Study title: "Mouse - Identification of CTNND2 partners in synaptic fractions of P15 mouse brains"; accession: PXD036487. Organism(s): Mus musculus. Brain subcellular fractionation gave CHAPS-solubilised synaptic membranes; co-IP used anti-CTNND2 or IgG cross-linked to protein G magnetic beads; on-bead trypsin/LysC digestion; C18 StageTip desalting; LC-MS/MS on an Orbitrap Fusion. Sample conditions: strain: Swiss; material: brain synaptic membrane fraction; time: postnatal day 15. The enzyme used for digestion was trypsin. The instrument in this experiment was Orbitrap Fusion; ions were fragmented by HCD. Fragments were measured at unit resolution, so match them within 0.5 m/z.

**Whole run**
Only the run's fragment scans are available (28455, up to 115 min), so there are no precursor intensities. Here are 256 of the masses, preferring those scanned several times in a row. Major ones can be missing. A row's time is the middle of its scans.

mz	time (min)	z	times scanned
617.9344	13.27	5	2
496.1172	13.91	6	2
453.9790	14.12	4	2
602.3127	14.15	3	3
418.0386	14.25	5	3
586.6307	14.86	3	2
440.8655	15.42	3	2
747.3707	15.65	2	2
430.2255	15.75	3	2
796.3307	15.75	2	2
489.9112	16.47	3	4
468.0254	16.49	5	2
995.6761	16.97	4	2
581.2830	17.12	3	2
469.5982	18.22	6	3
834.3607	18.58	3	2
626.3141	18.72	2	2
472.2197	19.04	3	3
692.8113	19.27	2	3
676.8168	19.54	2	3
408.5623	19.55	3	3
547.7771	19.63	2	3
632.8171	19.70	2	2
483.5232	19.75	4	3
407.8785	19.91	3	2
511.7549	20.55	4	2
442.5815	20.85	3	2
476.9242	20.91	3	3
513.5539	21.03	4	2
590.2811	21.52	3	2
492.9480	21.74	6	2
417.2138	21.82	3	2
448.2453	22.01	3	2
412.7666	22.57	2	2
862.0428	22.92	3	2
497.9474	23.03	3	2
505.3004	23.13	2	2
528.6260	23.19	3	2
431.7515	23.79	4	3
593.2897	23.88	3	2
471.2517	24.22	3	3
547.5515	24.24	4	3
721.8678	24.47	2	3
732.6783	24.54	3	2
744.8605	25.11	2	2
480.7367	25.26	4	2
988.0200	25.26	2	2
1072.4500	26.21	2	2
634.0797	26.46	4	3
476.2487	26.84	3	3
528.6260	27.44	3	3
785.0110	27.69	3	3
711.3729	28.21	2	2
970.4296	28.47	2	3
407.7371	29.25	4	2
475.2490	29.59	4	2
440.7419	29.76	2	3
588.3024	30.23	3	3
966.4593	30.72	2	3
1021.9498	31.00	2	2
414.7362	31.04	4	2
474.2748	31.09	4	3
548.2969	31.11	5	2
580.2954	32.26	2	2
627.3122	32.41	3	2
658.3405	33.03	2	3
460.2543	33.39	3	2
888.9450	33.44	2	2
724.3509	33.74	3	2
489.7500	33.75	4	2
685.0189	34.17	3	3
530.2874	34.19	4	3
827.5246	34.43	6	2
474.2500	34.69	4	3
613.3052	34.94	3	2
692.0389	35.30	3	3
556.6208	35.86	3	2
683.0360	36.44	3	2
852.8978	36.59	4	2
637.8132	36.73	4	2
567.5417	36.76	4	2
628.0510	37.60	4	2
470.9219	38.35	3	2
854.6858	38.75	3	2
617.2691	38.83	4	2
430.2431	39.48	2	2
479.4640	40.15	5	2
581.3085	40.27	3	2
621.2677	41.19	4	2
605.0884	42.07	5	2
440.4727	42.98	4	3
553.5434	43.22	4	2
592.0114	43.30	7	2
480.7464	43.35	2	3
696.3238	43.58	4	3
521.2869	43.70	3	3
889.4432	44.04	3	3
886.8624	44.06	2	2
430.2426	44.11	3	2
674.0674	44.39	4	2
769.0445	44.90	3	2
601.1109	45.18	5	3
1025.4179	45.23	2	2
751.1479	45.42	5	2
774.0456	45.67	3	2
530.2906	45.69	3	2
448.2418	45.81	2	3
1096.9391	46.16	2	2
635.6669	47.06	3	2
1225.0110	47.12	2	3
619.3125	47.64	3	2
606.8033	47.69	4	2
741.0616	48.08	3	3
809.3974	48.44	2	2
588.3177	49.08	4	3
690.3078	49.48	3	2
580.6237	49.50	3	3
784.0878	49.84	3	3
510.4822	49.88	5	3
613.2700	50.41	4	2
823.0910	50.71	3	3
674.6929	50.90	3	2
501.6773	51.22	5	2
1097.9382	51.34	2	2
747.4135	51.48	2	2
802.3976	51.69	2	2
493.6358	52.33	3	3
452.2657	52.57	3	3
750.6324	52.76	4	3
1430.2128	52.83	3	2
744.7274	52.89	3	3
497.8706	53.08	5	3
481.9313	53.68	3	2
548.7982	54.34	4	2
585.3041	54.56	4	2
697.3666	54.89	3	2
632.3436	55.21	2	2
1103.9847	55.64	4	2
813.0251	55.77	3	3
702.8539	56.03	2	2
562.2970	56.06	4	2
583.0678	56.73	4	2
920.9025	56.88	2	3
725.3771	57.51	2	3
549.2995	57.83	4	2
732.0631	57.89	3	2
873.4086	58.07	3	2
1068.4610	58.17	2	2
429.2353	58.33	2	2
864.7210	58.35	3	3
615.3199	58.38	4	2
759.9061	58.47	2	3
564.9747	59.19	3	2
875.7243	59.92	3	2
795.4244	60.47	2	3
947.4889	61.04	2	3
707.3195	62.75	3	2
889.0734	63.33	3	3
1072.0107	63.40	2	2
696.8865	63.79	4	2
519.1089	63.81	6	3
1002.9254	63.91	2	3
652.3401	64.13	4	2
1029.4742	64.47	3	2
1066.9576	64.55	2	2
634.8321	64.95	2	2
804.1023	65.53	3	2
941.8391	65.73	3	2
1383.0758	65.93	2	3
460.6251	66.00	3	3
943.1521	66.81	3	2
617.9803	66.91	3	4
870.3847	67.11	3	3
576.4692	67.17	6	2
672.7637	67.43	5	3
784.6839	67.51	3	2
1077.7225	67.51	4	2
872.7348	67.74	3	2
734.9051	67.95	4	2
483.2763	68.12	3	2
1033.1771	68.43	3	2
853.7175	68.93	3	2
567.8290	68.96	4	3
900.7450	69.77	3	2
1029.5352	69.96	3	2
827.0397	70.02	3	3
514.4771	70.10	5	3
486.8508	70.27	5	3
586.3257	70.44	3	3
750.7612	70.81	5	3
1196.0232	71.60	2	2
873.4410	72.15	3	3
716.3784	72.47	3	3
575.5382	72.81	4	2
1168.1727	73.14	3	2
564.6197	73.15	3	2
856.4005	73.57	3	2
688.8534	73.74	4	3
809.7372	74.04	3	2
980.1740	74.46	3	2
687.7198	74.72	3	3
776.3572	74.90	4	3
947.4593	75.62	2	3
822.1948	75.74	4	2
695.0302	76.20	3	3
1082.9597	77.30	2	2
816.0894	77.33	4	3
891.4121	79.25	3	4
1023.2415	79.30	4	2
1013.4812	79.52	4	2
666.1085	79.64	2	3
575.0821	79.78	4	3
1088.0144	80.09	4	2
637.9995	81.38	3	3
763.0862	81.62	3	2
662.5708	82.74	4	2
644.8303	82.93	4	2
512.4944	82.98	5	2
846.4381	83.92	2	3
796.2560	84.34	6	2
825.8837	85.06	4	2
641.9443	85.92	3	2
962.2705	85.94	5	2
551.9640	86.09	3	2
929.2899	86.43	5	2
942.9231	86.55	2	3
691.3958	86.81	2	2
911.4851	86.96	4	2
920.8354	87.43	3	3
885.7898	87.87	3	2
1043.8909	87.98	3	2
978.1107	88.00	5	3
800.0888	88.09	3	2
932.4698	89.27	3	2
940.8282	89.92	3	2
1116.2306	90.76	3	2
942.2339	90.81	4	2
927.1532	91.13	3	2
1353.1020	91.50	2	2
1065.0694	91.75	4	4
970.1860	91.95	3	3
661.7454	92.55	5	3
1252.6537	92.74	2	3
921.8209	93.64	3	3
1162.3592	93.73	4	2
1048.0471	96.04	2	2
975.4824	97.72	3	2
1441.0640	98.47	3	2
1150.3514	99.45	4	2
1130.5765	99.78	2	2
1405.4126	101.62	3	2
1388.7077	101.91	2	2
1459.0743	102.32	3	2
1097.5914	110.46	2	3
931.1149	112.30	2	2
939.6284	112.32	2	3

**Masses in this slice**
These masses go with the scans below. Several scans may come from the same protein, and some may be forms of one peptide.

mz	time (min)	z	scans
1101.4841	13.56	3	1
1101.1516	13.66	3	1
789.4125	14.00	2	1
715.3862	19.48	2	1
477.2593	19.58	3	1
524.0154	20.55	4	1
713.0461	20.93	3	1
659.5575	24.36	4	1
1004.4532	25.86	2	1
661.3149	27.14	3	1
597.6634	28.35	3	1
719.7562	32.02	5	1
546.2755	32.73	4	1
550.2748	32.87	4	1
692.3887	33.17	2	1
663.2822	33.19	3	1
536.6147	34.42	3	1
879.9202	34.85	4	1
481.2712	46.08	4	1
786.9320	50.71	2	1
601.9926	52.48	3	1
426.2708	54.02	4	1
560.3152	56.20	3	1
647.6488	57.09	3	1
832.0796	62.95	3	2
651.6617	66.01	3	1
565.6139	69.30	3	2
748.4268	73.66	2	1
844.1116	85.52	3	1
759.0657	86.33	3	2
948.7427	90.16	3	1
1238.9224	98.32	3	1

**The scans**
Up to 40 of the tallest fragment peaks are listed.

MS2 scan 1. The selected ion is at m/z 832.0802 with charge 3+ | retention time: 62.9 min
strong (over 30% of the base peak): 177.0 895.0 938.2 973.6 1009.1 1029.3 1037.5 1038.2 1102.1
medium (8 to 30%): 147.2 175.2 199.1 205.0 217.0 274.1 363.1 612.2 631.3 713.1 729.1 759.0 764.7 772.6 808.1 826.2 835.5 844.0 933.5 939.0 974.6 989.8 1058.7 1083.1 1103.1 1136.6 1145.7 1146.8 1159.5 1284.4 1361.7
Peptide call: GFSEGAASTFDYSLKDRAPFTVK (confidence 99%)
Ions assigned: y17²⁺ (973.6), y16²⁺ (938.2), y19²⁺ (1037.5), a2 (177.0), y18²⁺ (1009.1), y20²⁺ (1102.1), y21²⁺ (1145.7), y8 (933.5), b3-H2O (274.1), y12²⁺ (713.1), prec-H2O³⁺ (826.2), y21-H2O²⁺ (1136.6), y14²⁺ (844.0), b2 (205.0), y1 (147.2), b15-H2O²⁺ (772.6), y11²⁺ (631.3)

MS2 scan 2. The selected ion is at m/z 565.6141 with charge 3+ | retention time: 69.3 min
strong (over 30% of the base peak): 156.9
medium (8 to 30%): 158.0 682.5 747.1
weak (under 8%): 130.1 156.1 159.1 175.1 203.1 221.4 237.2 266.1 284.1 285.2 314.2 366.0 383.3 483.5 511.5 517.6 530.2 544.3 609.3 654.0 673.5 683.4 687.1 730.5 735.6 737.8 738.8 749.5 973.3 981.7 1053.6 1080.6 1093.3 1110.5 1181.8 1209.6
Peptide call: DSEGSWFRSLFVHK (confidence 99%)
Ions assigned: y11²⁺ (682.5), y12²⁺ (747.1), a2 (175.1), y1-NH3 (130.1), y2 (284.1), y12-H2O²⁺ (737.8), y10²⁺ (654.0), b2 (203.1)

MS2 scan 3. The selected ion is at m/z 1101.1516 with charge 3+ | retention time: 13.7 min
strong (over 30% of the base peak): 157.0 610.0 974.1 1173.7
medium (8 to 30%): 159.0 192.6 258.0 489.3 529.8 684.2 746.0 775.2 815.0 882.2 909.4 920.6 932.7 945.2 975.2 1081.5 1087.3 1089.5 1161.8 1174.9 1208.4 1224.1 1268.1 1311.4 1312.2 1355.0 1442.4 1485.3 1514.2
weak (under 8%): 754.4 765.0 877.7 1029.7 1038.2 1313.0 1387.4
Peptide call: TSSGSSSSSSTPSSQPSSQGGSQPGSQAGSSERSR (confidence 90%)
Ions assigned: y24²⁺ (1173.7), y12²⁺ (610.0), y20²⁺ (974.1), y1-H2O (157.0), y26²⁺ (1268.1), y25²⁺ (1224.1), y27²⁺ (1311.4), b6-H2O or y9²⁺ (489.3), y29³⁺ (932.7), y22²⁺ (1081.5), y28²⁺ (1355.0), y18²⁺ (882.2), b3-H2O (258.0), y15²⁺ (746.0), y31²⁺ (1485.3), y21²⁺ (1038.2), b19²⁺ (877.7)

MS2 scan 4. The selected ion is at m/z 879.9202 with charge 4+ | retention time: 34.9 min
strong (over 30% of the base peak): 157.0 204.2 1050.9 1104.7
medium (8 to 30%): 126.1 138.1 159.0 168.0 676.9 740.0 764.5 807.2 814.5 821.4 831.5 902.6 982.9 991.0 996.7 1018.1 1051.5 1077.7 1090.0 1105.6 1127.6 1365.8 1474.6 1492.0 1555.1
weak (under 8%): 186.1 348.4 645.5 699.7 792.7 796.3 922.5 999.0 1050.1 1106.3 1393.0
Peptide call: unknown

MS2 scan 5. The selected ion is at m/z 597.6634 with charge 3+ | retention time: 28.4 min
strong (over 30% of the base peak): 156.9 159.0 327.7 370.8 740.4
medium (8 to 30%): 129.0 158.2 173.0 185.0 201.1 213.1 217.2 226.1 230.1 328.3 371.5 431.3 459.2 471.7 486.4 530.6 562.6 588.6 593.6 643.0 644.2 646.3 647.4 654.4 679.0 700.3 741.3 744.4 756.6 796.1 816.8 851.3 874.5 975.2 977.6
Peptide call: VTPKPASTGPDPLVQQR (confidence 90%)
Ions assigned: y1-H2O (156.9), y6 (740.4), y6²⁺ (370.8), a2 (173.0), y6 M+1 (741.3), y15²⁺ (796.1), y3 (431.3), b2 (201.1)

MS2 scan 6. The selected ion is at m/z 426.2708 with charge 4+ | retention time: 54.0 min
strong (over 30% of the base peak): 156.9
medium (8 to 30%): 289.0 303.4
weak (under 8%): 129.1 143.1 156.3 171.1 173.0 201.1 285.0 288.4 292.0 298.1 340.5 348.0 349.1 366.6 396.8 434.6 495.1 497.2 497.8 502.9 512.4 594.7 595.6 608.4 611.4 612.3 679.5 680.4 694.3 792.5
Peptide call: VVKVANVSLLALYKGK (confidence 90%)
Ions assigned: y1-H2O (129.1), b6 (611.4), y5 (608.4), y7 (792.5), b6 M+1 (612.3)

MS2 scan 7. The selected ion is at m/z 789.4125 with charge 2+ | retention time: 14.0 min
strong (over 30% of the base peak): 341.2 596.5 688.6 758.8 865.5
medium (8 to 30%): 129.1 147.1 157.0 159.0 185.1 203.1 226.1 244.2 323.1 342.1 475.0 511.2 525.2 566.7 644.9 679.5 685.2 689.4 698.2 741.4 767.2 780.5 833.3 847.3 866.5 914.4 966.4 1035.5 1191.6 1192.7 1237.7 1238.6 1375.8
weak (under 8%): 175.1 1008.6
Peptide call: TTPSPKTPPGSGEPPK (confidence 90%)
Ions assigned: y14²⁺ (688.6), y3 (341.2), y9 (865.5), y12²⁺ (596.5), y14-H2O²⁺ (679.5), prec-H2O²⁺ (780.5), y2-H2O (226.1), y9 M+1 (866.5), b13 (1237.7), y12 (1191.6), b13 M+1 (1238.6), y2 (244.2), y10 (966.4), b2 (203.1), y12 M+1 (1192.7), y1-H2O (129.1), y3-H2O (323.1), b2-H2O (185.1), y14 (1375.8), y1 (147.1), a2 (175.1)

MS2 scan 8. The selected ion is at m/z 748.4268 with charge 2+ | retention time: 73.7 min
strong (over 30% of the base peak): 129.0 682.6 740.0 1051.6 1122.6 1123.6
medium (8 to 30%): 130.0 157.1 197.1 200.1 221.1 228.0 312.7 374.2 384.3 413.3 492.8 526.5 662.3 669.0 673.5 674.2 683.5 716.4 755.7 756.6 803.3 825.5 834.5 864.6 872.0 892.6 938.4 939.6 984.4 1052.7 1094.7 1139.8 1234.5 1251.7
Peptide call: ARPELEELLAKLN (confidence 99%)
Ions assigned: b10 (1122.6), b12²⁺ (682.6), b10 M+1 (1123.6), b9 (1051.6), a2 (200.1), b8 (938.4), b9 M+1 (1052.7), y3 (374.2), b7²⁺ (413.3), a10 (1094.7), b8 M+1 (939.6), b9²⁺ (526.5), b2 (228.0), y11-NH3 (1251.7), b7 (825.5)

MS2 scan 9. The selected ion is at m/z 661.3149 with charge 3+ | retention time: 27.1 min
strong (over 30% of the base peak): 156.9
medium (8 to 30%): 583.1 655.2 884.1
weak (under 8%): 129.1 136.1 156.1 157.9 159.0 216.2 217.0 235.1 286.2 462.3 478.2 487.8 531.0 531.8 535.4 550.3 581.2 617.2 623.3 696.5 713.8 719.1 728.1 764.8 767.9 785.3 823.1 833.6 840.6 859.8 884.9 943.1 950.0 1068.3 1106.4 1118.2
Peptide call: SQTHTQRGMGLGFTSSMR (confidence 90%)
Ions assigned: y1-H2O (156.9), y16²⁺ (884.1), y5 (581.2), y14²⁺ (764.8), y15²⁺ (833.6), y7 (785.3), b2 (216.2), y9²⁺ (478.2)

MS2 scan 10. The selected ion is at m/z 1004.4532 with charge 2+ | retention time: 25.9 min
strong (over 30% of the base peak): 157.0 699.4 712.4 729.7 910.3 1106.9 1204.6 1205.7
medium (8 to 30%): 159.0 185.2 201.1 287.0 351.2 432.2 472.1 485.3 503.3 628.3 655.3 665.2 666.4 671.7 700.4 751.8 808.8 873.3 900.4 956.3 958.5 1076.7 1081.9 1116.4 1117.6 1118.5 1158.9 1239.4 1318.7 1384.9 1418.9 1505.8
Peptide call: SASQESTLSDDSTPPSSSPK (confidence 90%)
Ions assigned: y7 (699.4), y12 (1204.6), y15 (1505.8), b5-H2O (485.3), y7 M+1 (700.4), b5 (503.3), y14 (1418.9), y11 (1117.6)

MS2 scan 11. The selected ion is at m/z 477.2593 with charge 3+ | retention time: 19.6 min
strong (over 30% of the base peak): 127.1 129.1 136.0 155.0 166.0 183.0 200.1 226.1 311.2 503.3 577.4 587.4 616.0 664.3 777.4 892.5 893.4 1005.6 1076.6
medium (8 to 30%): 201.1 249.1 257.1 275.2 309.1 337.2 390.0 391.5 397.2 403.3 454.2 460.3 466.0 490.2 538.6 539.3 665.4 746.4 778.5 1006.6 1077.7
Peptide call: AQGPAIDLSSSKQK (confidence 99%)
Ions assigned: y8 (892.5), y6 (664.3), b2-NH3 (183.0), b2 (200.1), y12²⁺ (616.0), y8 M+1 (893.4), y9²⁺ (503.3), y7 (777.4), y5 (577.4), y1-H2O (129.1), y9 (1005.6), y11²⁺ (587.4), y10 (1076.6), b3 (257.1), b4-NH3 (337.2), y9 M+1 (1006.6), y6 M+1 (665.4), a5 (397.2), y2 (275.2), y4 (490.2), y3 (403.3), y10 M+1 (1077.7), y10²⁺ (539.3), y7 M+1 (778.5)

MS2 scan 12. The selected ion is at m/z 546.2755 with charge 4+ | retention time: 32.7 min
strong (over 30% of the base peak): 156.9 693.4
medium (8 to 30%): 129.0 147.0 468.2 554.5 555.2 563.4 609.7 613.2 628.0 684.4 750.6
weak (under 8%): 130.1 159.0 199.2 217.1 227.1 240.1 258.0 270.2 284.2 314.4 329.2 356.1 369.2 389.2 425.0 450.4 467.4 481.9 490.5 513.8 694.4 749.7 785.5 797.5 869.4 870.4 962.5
Peptide call: LLEQEALMEQQDAKSPSHK (confidence 99%)
Ions assigned: y12²⁺ (693.4), y5 (555.2), y11²⁺ (628.0), y10-H2O²⁺ (554.5), y1-H2O (129.0), y1 (147.0), b13²⁺ (750.6), y16³⁺ (609.7), y4 (468.2), b6 or y12-H2O²⁺ (684.4), y10²⁺ (563.4), b5 (613.2), y8 (869.4), a2 (199.2), y14²⁺ (785.5), b2 (227.1), b3 (356.1), y2 (284.2), y8 M+1 (870.4), b7 (797.5)

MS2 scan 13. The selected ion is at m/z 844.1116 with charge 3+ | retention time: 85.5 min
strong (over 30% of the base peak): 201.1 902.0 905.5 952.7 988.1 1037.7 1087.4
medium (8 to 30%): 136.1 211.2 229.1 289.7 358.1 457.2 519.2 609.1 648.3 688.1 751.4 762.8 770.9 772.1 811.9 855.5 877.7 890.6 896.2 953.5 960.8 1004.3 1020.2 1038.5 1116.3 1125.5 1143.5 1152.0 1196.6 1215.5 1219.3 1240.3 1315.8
Peptide call: DLEVVATPVARYPPIVASMTADSK (confidence 90%)
Ions assigned: y17²⁺ (902.0), y19²⁺ (988.1), y20²⁺ (1037.7), y18²⁺ (952.7), a2 (201.1), y21²⁺ (1087.4), b4 (457.2), b3 (358.1), b2 (229.1), b15²⁺ (811.9), imm Y (136.1), y12²⁺ or b6-H2O (609.1), y22²⁺ (1152.0)

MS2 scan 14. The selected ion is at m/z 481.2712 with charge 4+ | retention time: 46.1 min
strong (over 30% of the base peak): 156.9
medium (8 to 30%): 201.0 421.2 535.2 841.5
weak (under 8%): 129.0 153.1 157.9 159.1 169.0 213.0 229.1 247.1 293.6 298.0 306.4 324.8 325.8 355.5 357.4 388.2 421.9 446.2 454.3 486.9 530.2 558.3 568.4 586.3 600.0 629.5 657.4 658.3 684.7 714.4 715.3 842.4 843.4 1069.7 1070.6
Peptide call: SRLQTAPVPMPDLKNVR (confidence 99%)
Ions assigned: y1-H2O (156.9), y7²⁺ (421.2), y7 (841.5), y9²⁺ (535.2), y9 (1069.7), y5 (629.5), b6 (657.4), y8²⁺ (486.9), b5-H2O (568.4), b5 (586.3), y7 M+1 (842.4), y3 (388.2), y9 M+1 (1070.6), b6 M+1 (658.3)

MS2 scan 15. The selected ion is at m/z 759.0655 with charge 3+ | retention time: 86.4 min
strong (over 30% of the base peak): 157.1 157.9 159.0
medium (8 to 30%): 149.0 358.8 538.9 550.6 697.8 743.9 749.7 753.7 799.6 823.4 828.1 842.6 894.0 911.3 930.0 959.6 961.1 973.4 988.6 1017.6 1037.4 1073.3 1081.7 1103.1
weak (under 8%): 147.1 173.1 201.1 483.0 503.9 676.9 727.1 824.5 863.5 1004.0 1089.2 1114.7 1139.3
Peptide call: unassigned

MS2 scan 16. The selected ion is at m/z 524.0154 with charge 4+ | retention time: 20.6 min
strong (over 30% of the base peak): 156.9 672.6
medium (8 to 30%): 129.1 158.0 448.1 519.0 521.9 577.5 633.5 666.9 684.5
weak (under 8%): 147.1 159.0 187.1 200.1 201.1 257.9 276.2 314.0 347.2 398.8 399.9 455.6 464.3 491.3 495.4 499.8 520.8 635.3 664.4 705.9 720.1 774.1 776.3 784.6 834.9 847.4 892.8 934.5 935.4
Peptide call: KNRSDIAAAQQSGMSLSNSK (confidence 90%)
Ions assigned: y1-H2O (129.1), y6 (635.3), b9²⁺ (464.3), y1 (147.1), b13²⁺ (664.4), b3²⁺ (200.1)

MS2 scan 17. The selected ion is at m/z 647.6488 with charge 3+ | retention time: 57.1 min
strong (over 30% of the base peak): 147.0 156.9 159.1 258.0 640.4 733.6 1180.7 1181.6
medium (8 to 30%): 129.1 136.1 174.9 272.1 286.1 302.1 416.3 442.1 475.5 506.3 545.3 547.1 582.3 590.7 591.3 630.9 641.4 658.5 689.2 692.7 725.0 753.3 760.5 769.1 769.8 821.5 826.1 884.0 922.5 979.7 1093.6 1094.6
Peptide call: SSDDAWVSNGTYLELRK (confidence 99%)
Ions assigned: imm W (159.1), y11²⁺ (640.4), y10 (1180.7), y1 or a2 (147.0), y10 M+1 (1181.6), y12²⁺ (733.6), b2 (174.9), y10²⁺ (590.7), y6 (821.5), imm Y (136.1), y1-H2O (129.1), y4 (545.3), y3 (416.3), y13²⁺ (769.1), y15²⁺ (884.0), y5 (658.5), y10-NH3²⁺ or y10-H2O²⁺ (582.3), y9 (1093.6), b3-H2O (272.1), y7 (922.5), y2-NH3 (286.1)

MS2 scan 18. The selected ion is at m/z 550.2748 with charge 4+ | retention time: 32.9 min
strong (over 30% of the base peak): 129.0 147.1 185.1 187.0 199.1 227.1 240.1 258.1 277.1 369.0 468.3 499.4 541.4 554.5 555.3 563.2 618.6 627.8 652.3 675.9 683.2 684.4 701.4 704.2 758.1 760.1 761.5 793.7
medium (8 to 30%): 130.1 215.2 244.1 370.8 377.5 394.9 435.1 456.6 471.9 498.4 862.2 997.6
Compared with scan 12, this peptide measures about 16.00 Da heavier. Shared peaks include that scan's b2, y1, y4, y5, y10²⁺ and y11²⁺. Shifted by that mass, divided by the ion's charge: that scan's y12²⁺ to 701.4, y14²⁺ to 793.7.
Peptide call: LLEQEALM[+15.9949]EQQDAKSPSHK (confidence 99%)
Ions assigned: y12²⁺ (701.4), y1-H2O (129.0), y11²⁺ (627.8), a2 (199.1), y13²⁺ (758.1), y5 (555.3), b2 (227.1), y1 (147.1), y4 (468.3), y14²⁺ (793.7), y10²⁺ (563.2), y9²⁺ (499.4), y8²⁺ (435.1), y9 (997.6)

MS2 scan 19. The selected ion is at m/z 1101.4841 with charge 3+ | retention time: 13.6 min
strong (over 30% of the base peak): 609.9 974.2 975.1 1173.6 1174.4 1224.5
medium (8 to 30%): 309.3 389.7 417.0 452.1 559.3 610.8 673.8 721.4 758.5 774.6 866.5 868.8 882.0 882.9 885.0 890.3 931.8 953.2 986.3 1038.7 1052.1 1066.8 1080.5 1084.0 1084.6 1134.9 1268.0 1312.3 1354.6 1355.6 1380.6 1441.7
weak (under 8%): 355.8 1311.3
Peptide call: TSSGSSSSSSTPSSQPSSQGGSQPGSQAGSSERSR via the M+1 peak (confidence 90%)
Ions assigned: y24²⁺ (1173.6), y12²⁺ (609.9), y20²⁺ (974.2), y25²⁺ (1224.5), b15 (1355.6), y30²⁺ (1441.7), y26²⁺ (1268.0), y16²⁺ (774.6), y28²⁺ (1354.6), y18²⁺ (882.0), y6 (721.4), y13²⁺ (673.8), y7²⁺ (389.7), y17³⁺ (559.3), y27²⁺ (1311.3)

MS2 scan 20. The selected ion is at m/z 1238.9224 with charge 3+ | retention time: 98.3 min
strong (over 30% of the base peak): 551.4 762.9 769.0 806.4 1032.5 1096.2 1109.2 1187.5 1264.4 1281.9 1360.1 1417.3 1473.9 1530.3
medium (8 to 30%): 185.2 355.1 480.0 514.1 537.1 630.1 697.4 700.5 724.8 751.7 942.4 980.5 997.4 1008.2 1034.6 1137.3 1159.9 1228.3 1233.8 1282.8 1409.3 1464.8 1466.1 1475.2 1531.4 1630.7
Peptide call: ALLGTSLLLDGVESESDEEFFDAEDGDSQAARTVK (confidence 90%)
Ions assigned: y23²⁺ (1281.9), y27²⁺ (1473.9), y26²⁺ (1417.3), y20²⁺ (1109.2), y10 (1032.5), y28²⁺ (1530.3), y18²⁺ (1008.2), y30²⁺ (1630.7), b2 (185.2), b4 (355.1), y27-H2O²⁺ (1464.8), b10 (997.4)

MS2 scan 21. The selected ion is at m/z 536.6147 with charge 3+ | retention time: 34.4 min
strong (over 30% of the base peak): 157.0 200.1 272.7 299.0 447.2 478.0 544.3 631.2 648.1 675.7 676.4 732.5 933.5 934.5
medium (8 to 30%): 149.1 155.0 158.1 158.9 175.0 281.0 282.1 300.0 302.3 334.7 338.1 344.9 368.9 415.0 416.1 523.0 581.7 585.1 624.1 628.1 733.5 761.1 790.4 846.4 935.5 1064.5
Peptide call: SGLSVRFADMPGKSR (confidence 99%)
Ions assigned: y5²⁺ (272.7), y5 (544.3), b9 (933.5), y12²⁺ (675.7), y4 (447.2), b9 M+1 (934.5), y1-H2O (157.0), y13²⁺ (732.5), y14²⁺ (761.1), y1 (175.0), y6²⁺ (338.1), b10 (1064.5), b11²⁺ (581.7), y7 (790.4)

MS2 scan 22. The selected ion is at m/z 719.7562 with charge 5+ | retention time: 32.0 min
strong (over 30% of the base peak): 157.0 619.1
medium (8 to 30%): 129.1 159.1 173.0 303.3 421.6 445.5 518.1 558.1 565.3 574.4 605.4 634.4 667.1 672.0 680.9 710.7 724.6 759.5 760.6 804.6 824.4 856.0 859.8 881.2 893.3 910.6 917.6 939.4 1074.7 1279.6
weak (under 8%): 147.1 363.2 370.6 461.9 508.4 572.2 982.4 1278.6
Peptide call: YRPLHNAASHEGLAATSGSPPRSAPSSDSSPSFVR via the M+1 peak (confidence 90%)
Ions assigned: y1-H2O (157.0), y12²⁺ (619.1), y5 (605.4), b5 or b12²⁺ (667.1), y5²⁺ or b2-NH3 (303.3), b28³⁺ (939.4), a7 (824.4), b10²⁺ (574.4), b14²⁺ (759.5), y17²⁺ (881.2), y22²⁺ (1074.7), b18²⁺ (917.6), y4 (508.4), a9 (982.4)

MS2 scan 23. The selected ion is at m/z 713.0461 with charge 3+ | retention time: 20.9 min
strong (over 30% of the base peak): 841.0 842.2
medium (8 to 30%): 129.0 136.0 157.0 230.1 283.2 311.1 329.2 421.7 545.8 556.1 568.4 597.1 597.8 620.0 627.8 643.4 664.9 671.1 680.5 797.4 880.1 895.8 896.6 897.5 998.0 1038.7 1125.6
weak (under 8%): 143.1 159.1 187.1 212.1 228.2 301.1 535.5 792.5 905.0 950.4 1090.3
Peptide call: AASVQPATASKSPVPSQQASPK (confidence 90%)
Ions assigned: y17²⁺ (841.0), y12²⁺ (627.8), b4 (329.2), y20²⁺ (998.0), y11 (1125.6), y8²⁺ (421.7), y13²⁺ (671.1), b9 (797.4), y10 (1038.7), b3 (230.1), b2 (143.1), y18²⁺ (905.0), b3-H2O (212.1), y16²⁺ (792.5)

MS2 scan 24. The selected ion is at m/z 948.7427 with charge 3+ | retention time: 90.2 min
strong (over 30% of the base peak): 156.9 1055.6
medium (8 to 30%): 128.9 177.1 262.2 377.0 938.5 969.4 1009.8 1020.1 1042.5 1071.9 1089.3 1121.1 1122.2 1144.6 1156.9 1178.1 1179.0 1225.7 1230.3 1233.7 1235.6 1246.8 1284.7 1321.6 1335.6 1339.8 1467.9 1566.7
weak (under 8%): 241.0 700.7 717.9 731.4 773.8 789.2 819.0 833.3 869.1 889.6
Peptide call: no reliable match

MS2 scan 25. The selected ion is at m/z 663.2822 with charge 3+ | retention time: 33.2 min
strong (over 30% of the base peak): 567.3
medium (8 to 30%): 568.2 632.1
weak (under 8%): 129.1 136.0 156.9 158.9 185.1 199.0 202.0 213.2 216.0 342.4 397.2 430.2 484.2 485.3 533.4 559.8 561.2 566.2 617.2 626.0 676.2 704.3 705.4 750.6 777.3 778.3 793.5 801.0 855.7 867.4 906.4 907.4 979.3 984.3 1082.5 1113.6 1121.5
Peptide call: RSDAMDTESQYSGYSYK (confidence 99%)
Ions assigned: y7 (867.4), y6 (704.3), b6 (676.2), b8 (906.4), imm Y (136.0), b4 (430.2), b7 (777.3), y5 (617.2), b10 (1121.5), b7 M+1 (778.3), y9 (1082.5), y6 M+1 (705.4)

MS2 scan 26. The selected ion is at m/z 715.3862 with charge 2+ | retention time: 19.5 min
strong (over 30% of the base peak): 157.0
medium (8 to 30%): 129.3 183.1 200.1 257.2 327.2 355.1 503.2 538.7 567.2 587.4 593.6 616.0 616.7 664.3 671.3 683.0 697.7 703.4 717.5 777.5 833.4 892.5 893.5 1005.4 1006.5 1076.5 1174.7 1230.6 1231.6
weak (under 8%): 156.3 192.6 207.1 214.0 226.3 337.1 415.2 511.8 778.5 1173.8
The same neutral mass as scan 11, in a different charge state and at about the same time. Recurring here: scan 11's y6, y7, y8, y9, y9²⁺, y10, y11²⁺ and y12²⁺.
Peptide call: AQGPAIDLSSSKQK (confidence 99%)
Ions assigned: y12²⁺ (616.0), y8 (892.5), y9 (1005.4), y12 (1230.6), y11²⁺ (587.4), y6 (664.3), y9²⁺ (503.2), y10 (1076.5), y12 M+1 (1231.6), y8 M+1 (893.5), b3 or y2-H2O (257.2), b2 (200.1), y10²⁺ (538.7), y9 M+1 (1006.5), y7 (777.5), b2-NH3 (183.1), b4-NH3 (337.1), y11 (1173.8)

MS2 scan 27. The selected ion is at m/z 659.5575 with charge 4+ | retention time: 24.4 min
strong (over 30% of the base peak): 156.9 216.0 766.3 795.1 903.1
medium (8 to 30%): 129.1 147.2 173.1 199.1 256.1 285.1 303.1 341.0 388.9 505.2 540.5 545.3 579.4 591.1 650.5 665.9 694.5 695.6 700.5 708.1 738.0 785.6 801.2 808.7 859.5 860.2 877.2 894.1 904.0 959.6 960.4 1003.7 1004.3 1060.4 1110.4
Peptide call: SQSLTNSLSTSDTSHRGTPSEDEAK (confidence 99%)
Ions assigned: y17²⁺ (903.1), b2 (216.0), y16²⁺ (859.5), y18²⁺ (959.6), y13²⁺ (708.1), y15²⁺ (808.7), b3 (303.1), y5 (591.1), b3-H2O (285.1), y10²⁺ (545.3), y20²⁺ (1060.4), y1 (147.2), y21²⁺ (1110.4)

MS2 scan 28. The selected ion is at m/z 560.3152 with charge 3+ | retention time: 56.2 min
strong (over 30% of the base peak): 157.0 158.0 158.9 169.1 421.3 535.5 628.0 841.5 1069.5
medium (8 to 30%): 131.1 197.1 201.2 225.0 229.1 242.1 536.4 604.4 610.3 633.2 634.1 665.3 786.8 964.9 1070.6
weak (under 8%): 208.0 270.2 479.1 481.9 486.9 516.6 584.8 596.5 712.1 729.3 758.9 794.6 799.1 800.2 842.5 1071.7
Compared with scan 14, this peptide measures about 243.13 Da lighter. The peaks in common include that scan's y7, y7²⁺, y8²⁺, y9 and y9²⁺.
Peptide call: LQTAPVPMPDLKNVR (confidence 99%)
Ions assigned: y1-H2O (157.0), y9²⁺ (535.5), y9 (1069.5), y7²⁺ (421.3), y7 (841.5), b2 (242.1), y9 M+1 (1070.6), y11²⁺ (633.2), b6 (610.3), b2-NH3 (225.0), y10²⁺ (584.8), y7 M+1 (842.5), y8²⁺ (486.9)

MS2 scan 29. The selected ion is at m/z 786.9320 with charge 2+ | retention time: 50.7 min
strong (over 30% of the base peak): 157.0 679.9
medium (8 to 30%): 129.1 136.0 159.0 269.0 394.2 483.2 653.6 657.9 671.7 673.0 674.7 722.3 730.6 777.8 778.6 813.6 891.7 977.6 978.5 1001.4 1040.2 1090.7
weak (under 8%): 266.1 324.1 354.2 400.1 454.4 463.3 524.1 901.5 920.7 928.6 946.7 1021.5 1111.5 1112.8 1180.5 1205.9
Peptide call: [+42.0106]-ATPGNLGSSVLASKTK (confidence 90%)
Ions assigned: y14²⁺ (679.9), prec-H2O²⁺ (777.8), y10 (977.6), b5 (483.2), b8-H2O (722.3), y1-H2O (129.1), b7 (653.6), y11 (1090.7), y15²⁺ (730.6), y4 (463.3), y9 (920.7), b11-H2O (1021.5), b13-NH3 (1180.5)

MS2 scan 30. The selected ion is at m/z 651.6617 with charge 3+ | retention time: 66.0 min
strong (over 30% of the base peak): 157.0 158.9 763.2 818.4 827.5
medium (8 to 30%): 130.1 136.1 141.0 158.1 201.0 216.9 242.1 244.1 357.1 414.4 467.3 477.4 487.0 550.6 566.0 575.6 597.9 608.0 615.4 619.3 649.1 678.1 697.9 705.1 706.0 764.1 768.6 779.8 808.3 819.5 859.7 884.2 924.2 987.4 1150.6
Peptide call: ADIQDIFYQEDQIRAK (confidence 99%)
Ions assigned: a2 (158.9), y13-H2O²⁺ (818.4), y12²⁺ (763.2), y13²⁺ (827.5), y11²⁺ (706.0), y3-NH3 (357.1), y14²⁺ (884.2), y9 (1150.6), y8 (987.4), y5 (615.4), y7 or b14-H2O²⁺ (859.7), y1-NH3 (130.1), imm Y (136.1), y4²⁺ (244.1)

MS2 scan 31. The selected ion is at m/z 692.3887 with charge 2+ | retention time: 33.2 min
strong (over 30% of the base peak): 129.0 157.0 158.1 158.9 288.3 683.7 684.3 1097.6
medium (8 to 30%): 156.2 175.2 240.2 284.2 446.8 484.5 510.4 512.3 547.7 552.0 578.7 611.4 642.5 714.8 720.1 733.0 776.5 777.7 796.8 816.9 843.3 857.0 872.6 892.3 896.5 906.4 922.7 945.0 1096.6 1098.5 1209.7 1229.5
Peptide call: RQQQELIAELR (confidence 99%)
Ions assigned: y2 (288.3), prec-H2O²⁺ (683.7), prec-NH3²⁺ (684.3), a1 (129.0), y1 (175.2), b9 (1096.6), b8²⁺ (484.5), b10 (1209.7), b7 (896.5)

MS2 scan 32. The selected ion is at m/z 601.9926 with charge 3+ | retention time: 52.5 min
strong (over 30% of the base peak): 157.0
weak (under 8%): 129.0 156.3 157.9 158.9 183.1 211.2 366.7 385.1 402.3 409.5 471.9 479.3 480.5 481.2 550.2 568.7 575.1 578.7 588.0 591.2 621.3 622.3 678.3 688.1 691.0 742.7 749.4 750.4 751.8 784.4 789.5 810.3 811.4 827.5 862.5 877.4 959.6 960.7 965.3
Peptide call: KNMKELTPLQAMMLR (confidence 90%)
Ions assigned: y1-H2O (157.0), y6 (749.4), y5 (621.3), y8 (959.6), y6 M+1 (750.4), y7 (862.5), y3-NH3 (402.3), y4 (550.2), y5 M+1 (622.3)

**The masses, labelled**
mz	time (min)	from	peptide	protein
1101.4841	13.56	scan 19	TSSGSSSSSSTPSSQPSSQGGSQPGSQAGSSERSR via the M+1 peak	Tnik
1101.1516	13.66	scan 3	TSSGSSSSSSTPSSQPSSQGGSQPGSQAGSSERSR	Tnik
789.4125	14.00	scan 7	TTPSPKTPPGSGEPPK	Mapt
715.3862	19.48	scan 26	AQGPAIDLSSSKQK	Fmnl2
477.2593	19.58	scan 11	AQGPAIDLSSSKQK	Fmnl2
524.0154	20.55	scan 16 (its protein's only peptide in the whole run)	KNRSDIAAAQQSGMSLSNSK	Septin8 (rests on one peptide)
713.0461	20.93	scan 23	AASVQPATASKSPVPSQQASPK	Pclo
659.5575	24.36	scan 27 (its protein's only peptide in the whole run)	SQSLTNSLSTSDTSHRGTPSEDEAK	Syn3 (rests on one peptide)
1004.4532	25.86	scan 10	SASQESTLSDDSTPPSSSPK	Samd14
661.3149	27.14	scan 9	SQTHTQRGMGLGFTSSMR	Rsrc2
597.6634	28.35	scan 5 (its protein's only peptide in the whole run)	VTPKPASTGPDPLVQQR	Cdk5r2 (rests on one peptide)
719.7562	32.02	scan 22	YRPLHNAASHEGLAATSGSPPRSAPSSDSSPSFVR via the M+1 peak	Samd14
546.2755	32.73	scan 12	LLEQEALMEQQDAKSPSHK	Fmnl2
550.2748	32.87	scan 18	LLEQEALM[+15.9949]EQQDAKSPSHK	Fmnl2
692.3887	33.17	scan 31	RQQQELIAELR	Fmnl2
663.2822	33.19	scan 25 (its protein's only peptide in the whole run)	RSDAMDTESQYSGYSYK	Vangl2 (rests on one peptide)
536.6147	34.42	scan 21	SGLSVRFADMPGKSR	Wbp11
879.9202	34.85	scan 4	no label	-
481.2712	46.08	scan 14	SRLQTAPVPMPDLKNVR	Mapt
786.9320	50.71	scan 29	[+42.0106]-ATPGNLGSSVLASKTK	Pip4k2a
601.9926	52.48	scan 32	KNMKELTPLQAMMLR	Wbp11
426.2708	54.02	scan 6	VVKVANVSLLALYKGK	Rps23
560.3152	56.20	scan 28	LQTAPVPMPDLKNVR	Mapt
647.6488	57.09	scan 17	SSDDAWVSNGTYLELRK	Osbpl3
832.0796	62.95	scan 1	GFSEGAASTFDYSLKDRAPFTVK	Vps13c
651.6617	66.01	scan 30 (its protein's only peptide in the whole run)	ADIQDIFYQEDQIRAK	Mrps23 (rests on one peptide)
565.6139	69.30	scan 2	DSEGSWFRSLFVHK	Nipsnap1
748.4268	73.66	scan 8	ARPELEELLAKLN	Mrpl48
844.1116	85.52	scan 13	DLEVVATPVARYPPIVASMTADSK	Mrps30
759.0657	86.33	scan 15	no label	-
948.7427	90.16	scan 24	no label	-
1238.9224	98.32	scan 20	ALLGTSLLLDGVESESDEEFFDAEDGDSQAARTVK	Vps13c

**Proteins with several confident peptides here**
- Scans 1 and 20: 2 peptides of Intermembrane lipid transfer protein VPS13C (Vps13c, Q8BX70). These scans cover residues 858-892 and 2400-2422 of its 3748 residues.
- Scans 7, 14 and 28: 3 peptides of Microtubule-associated protein tau (Mapt, P10637). These scans cover residues 467-482 and 533-549 of its 733 residues.
- Scans 10 and 22: 2 peptides of Sterile alpha motif domain-containing protein 14 (Samd14, Q8K070). These scans cover residues 122-156 and 271-290 of its 417 residues.
- Scans 11, 12, 18, 26 and 31: 3 peptides of Formin-like protein 2 (Fmnl2, A2APV2). These scans cover residues 668-681, 1001-1019 and 1022-1032 of its 1086 residues.
- Scans 21 and 32: 2 peptides of WW domain-binding protein 11 (Wbp11, Q923D5). These scans cover residues 304-318 and 322-336 of its 641 residues.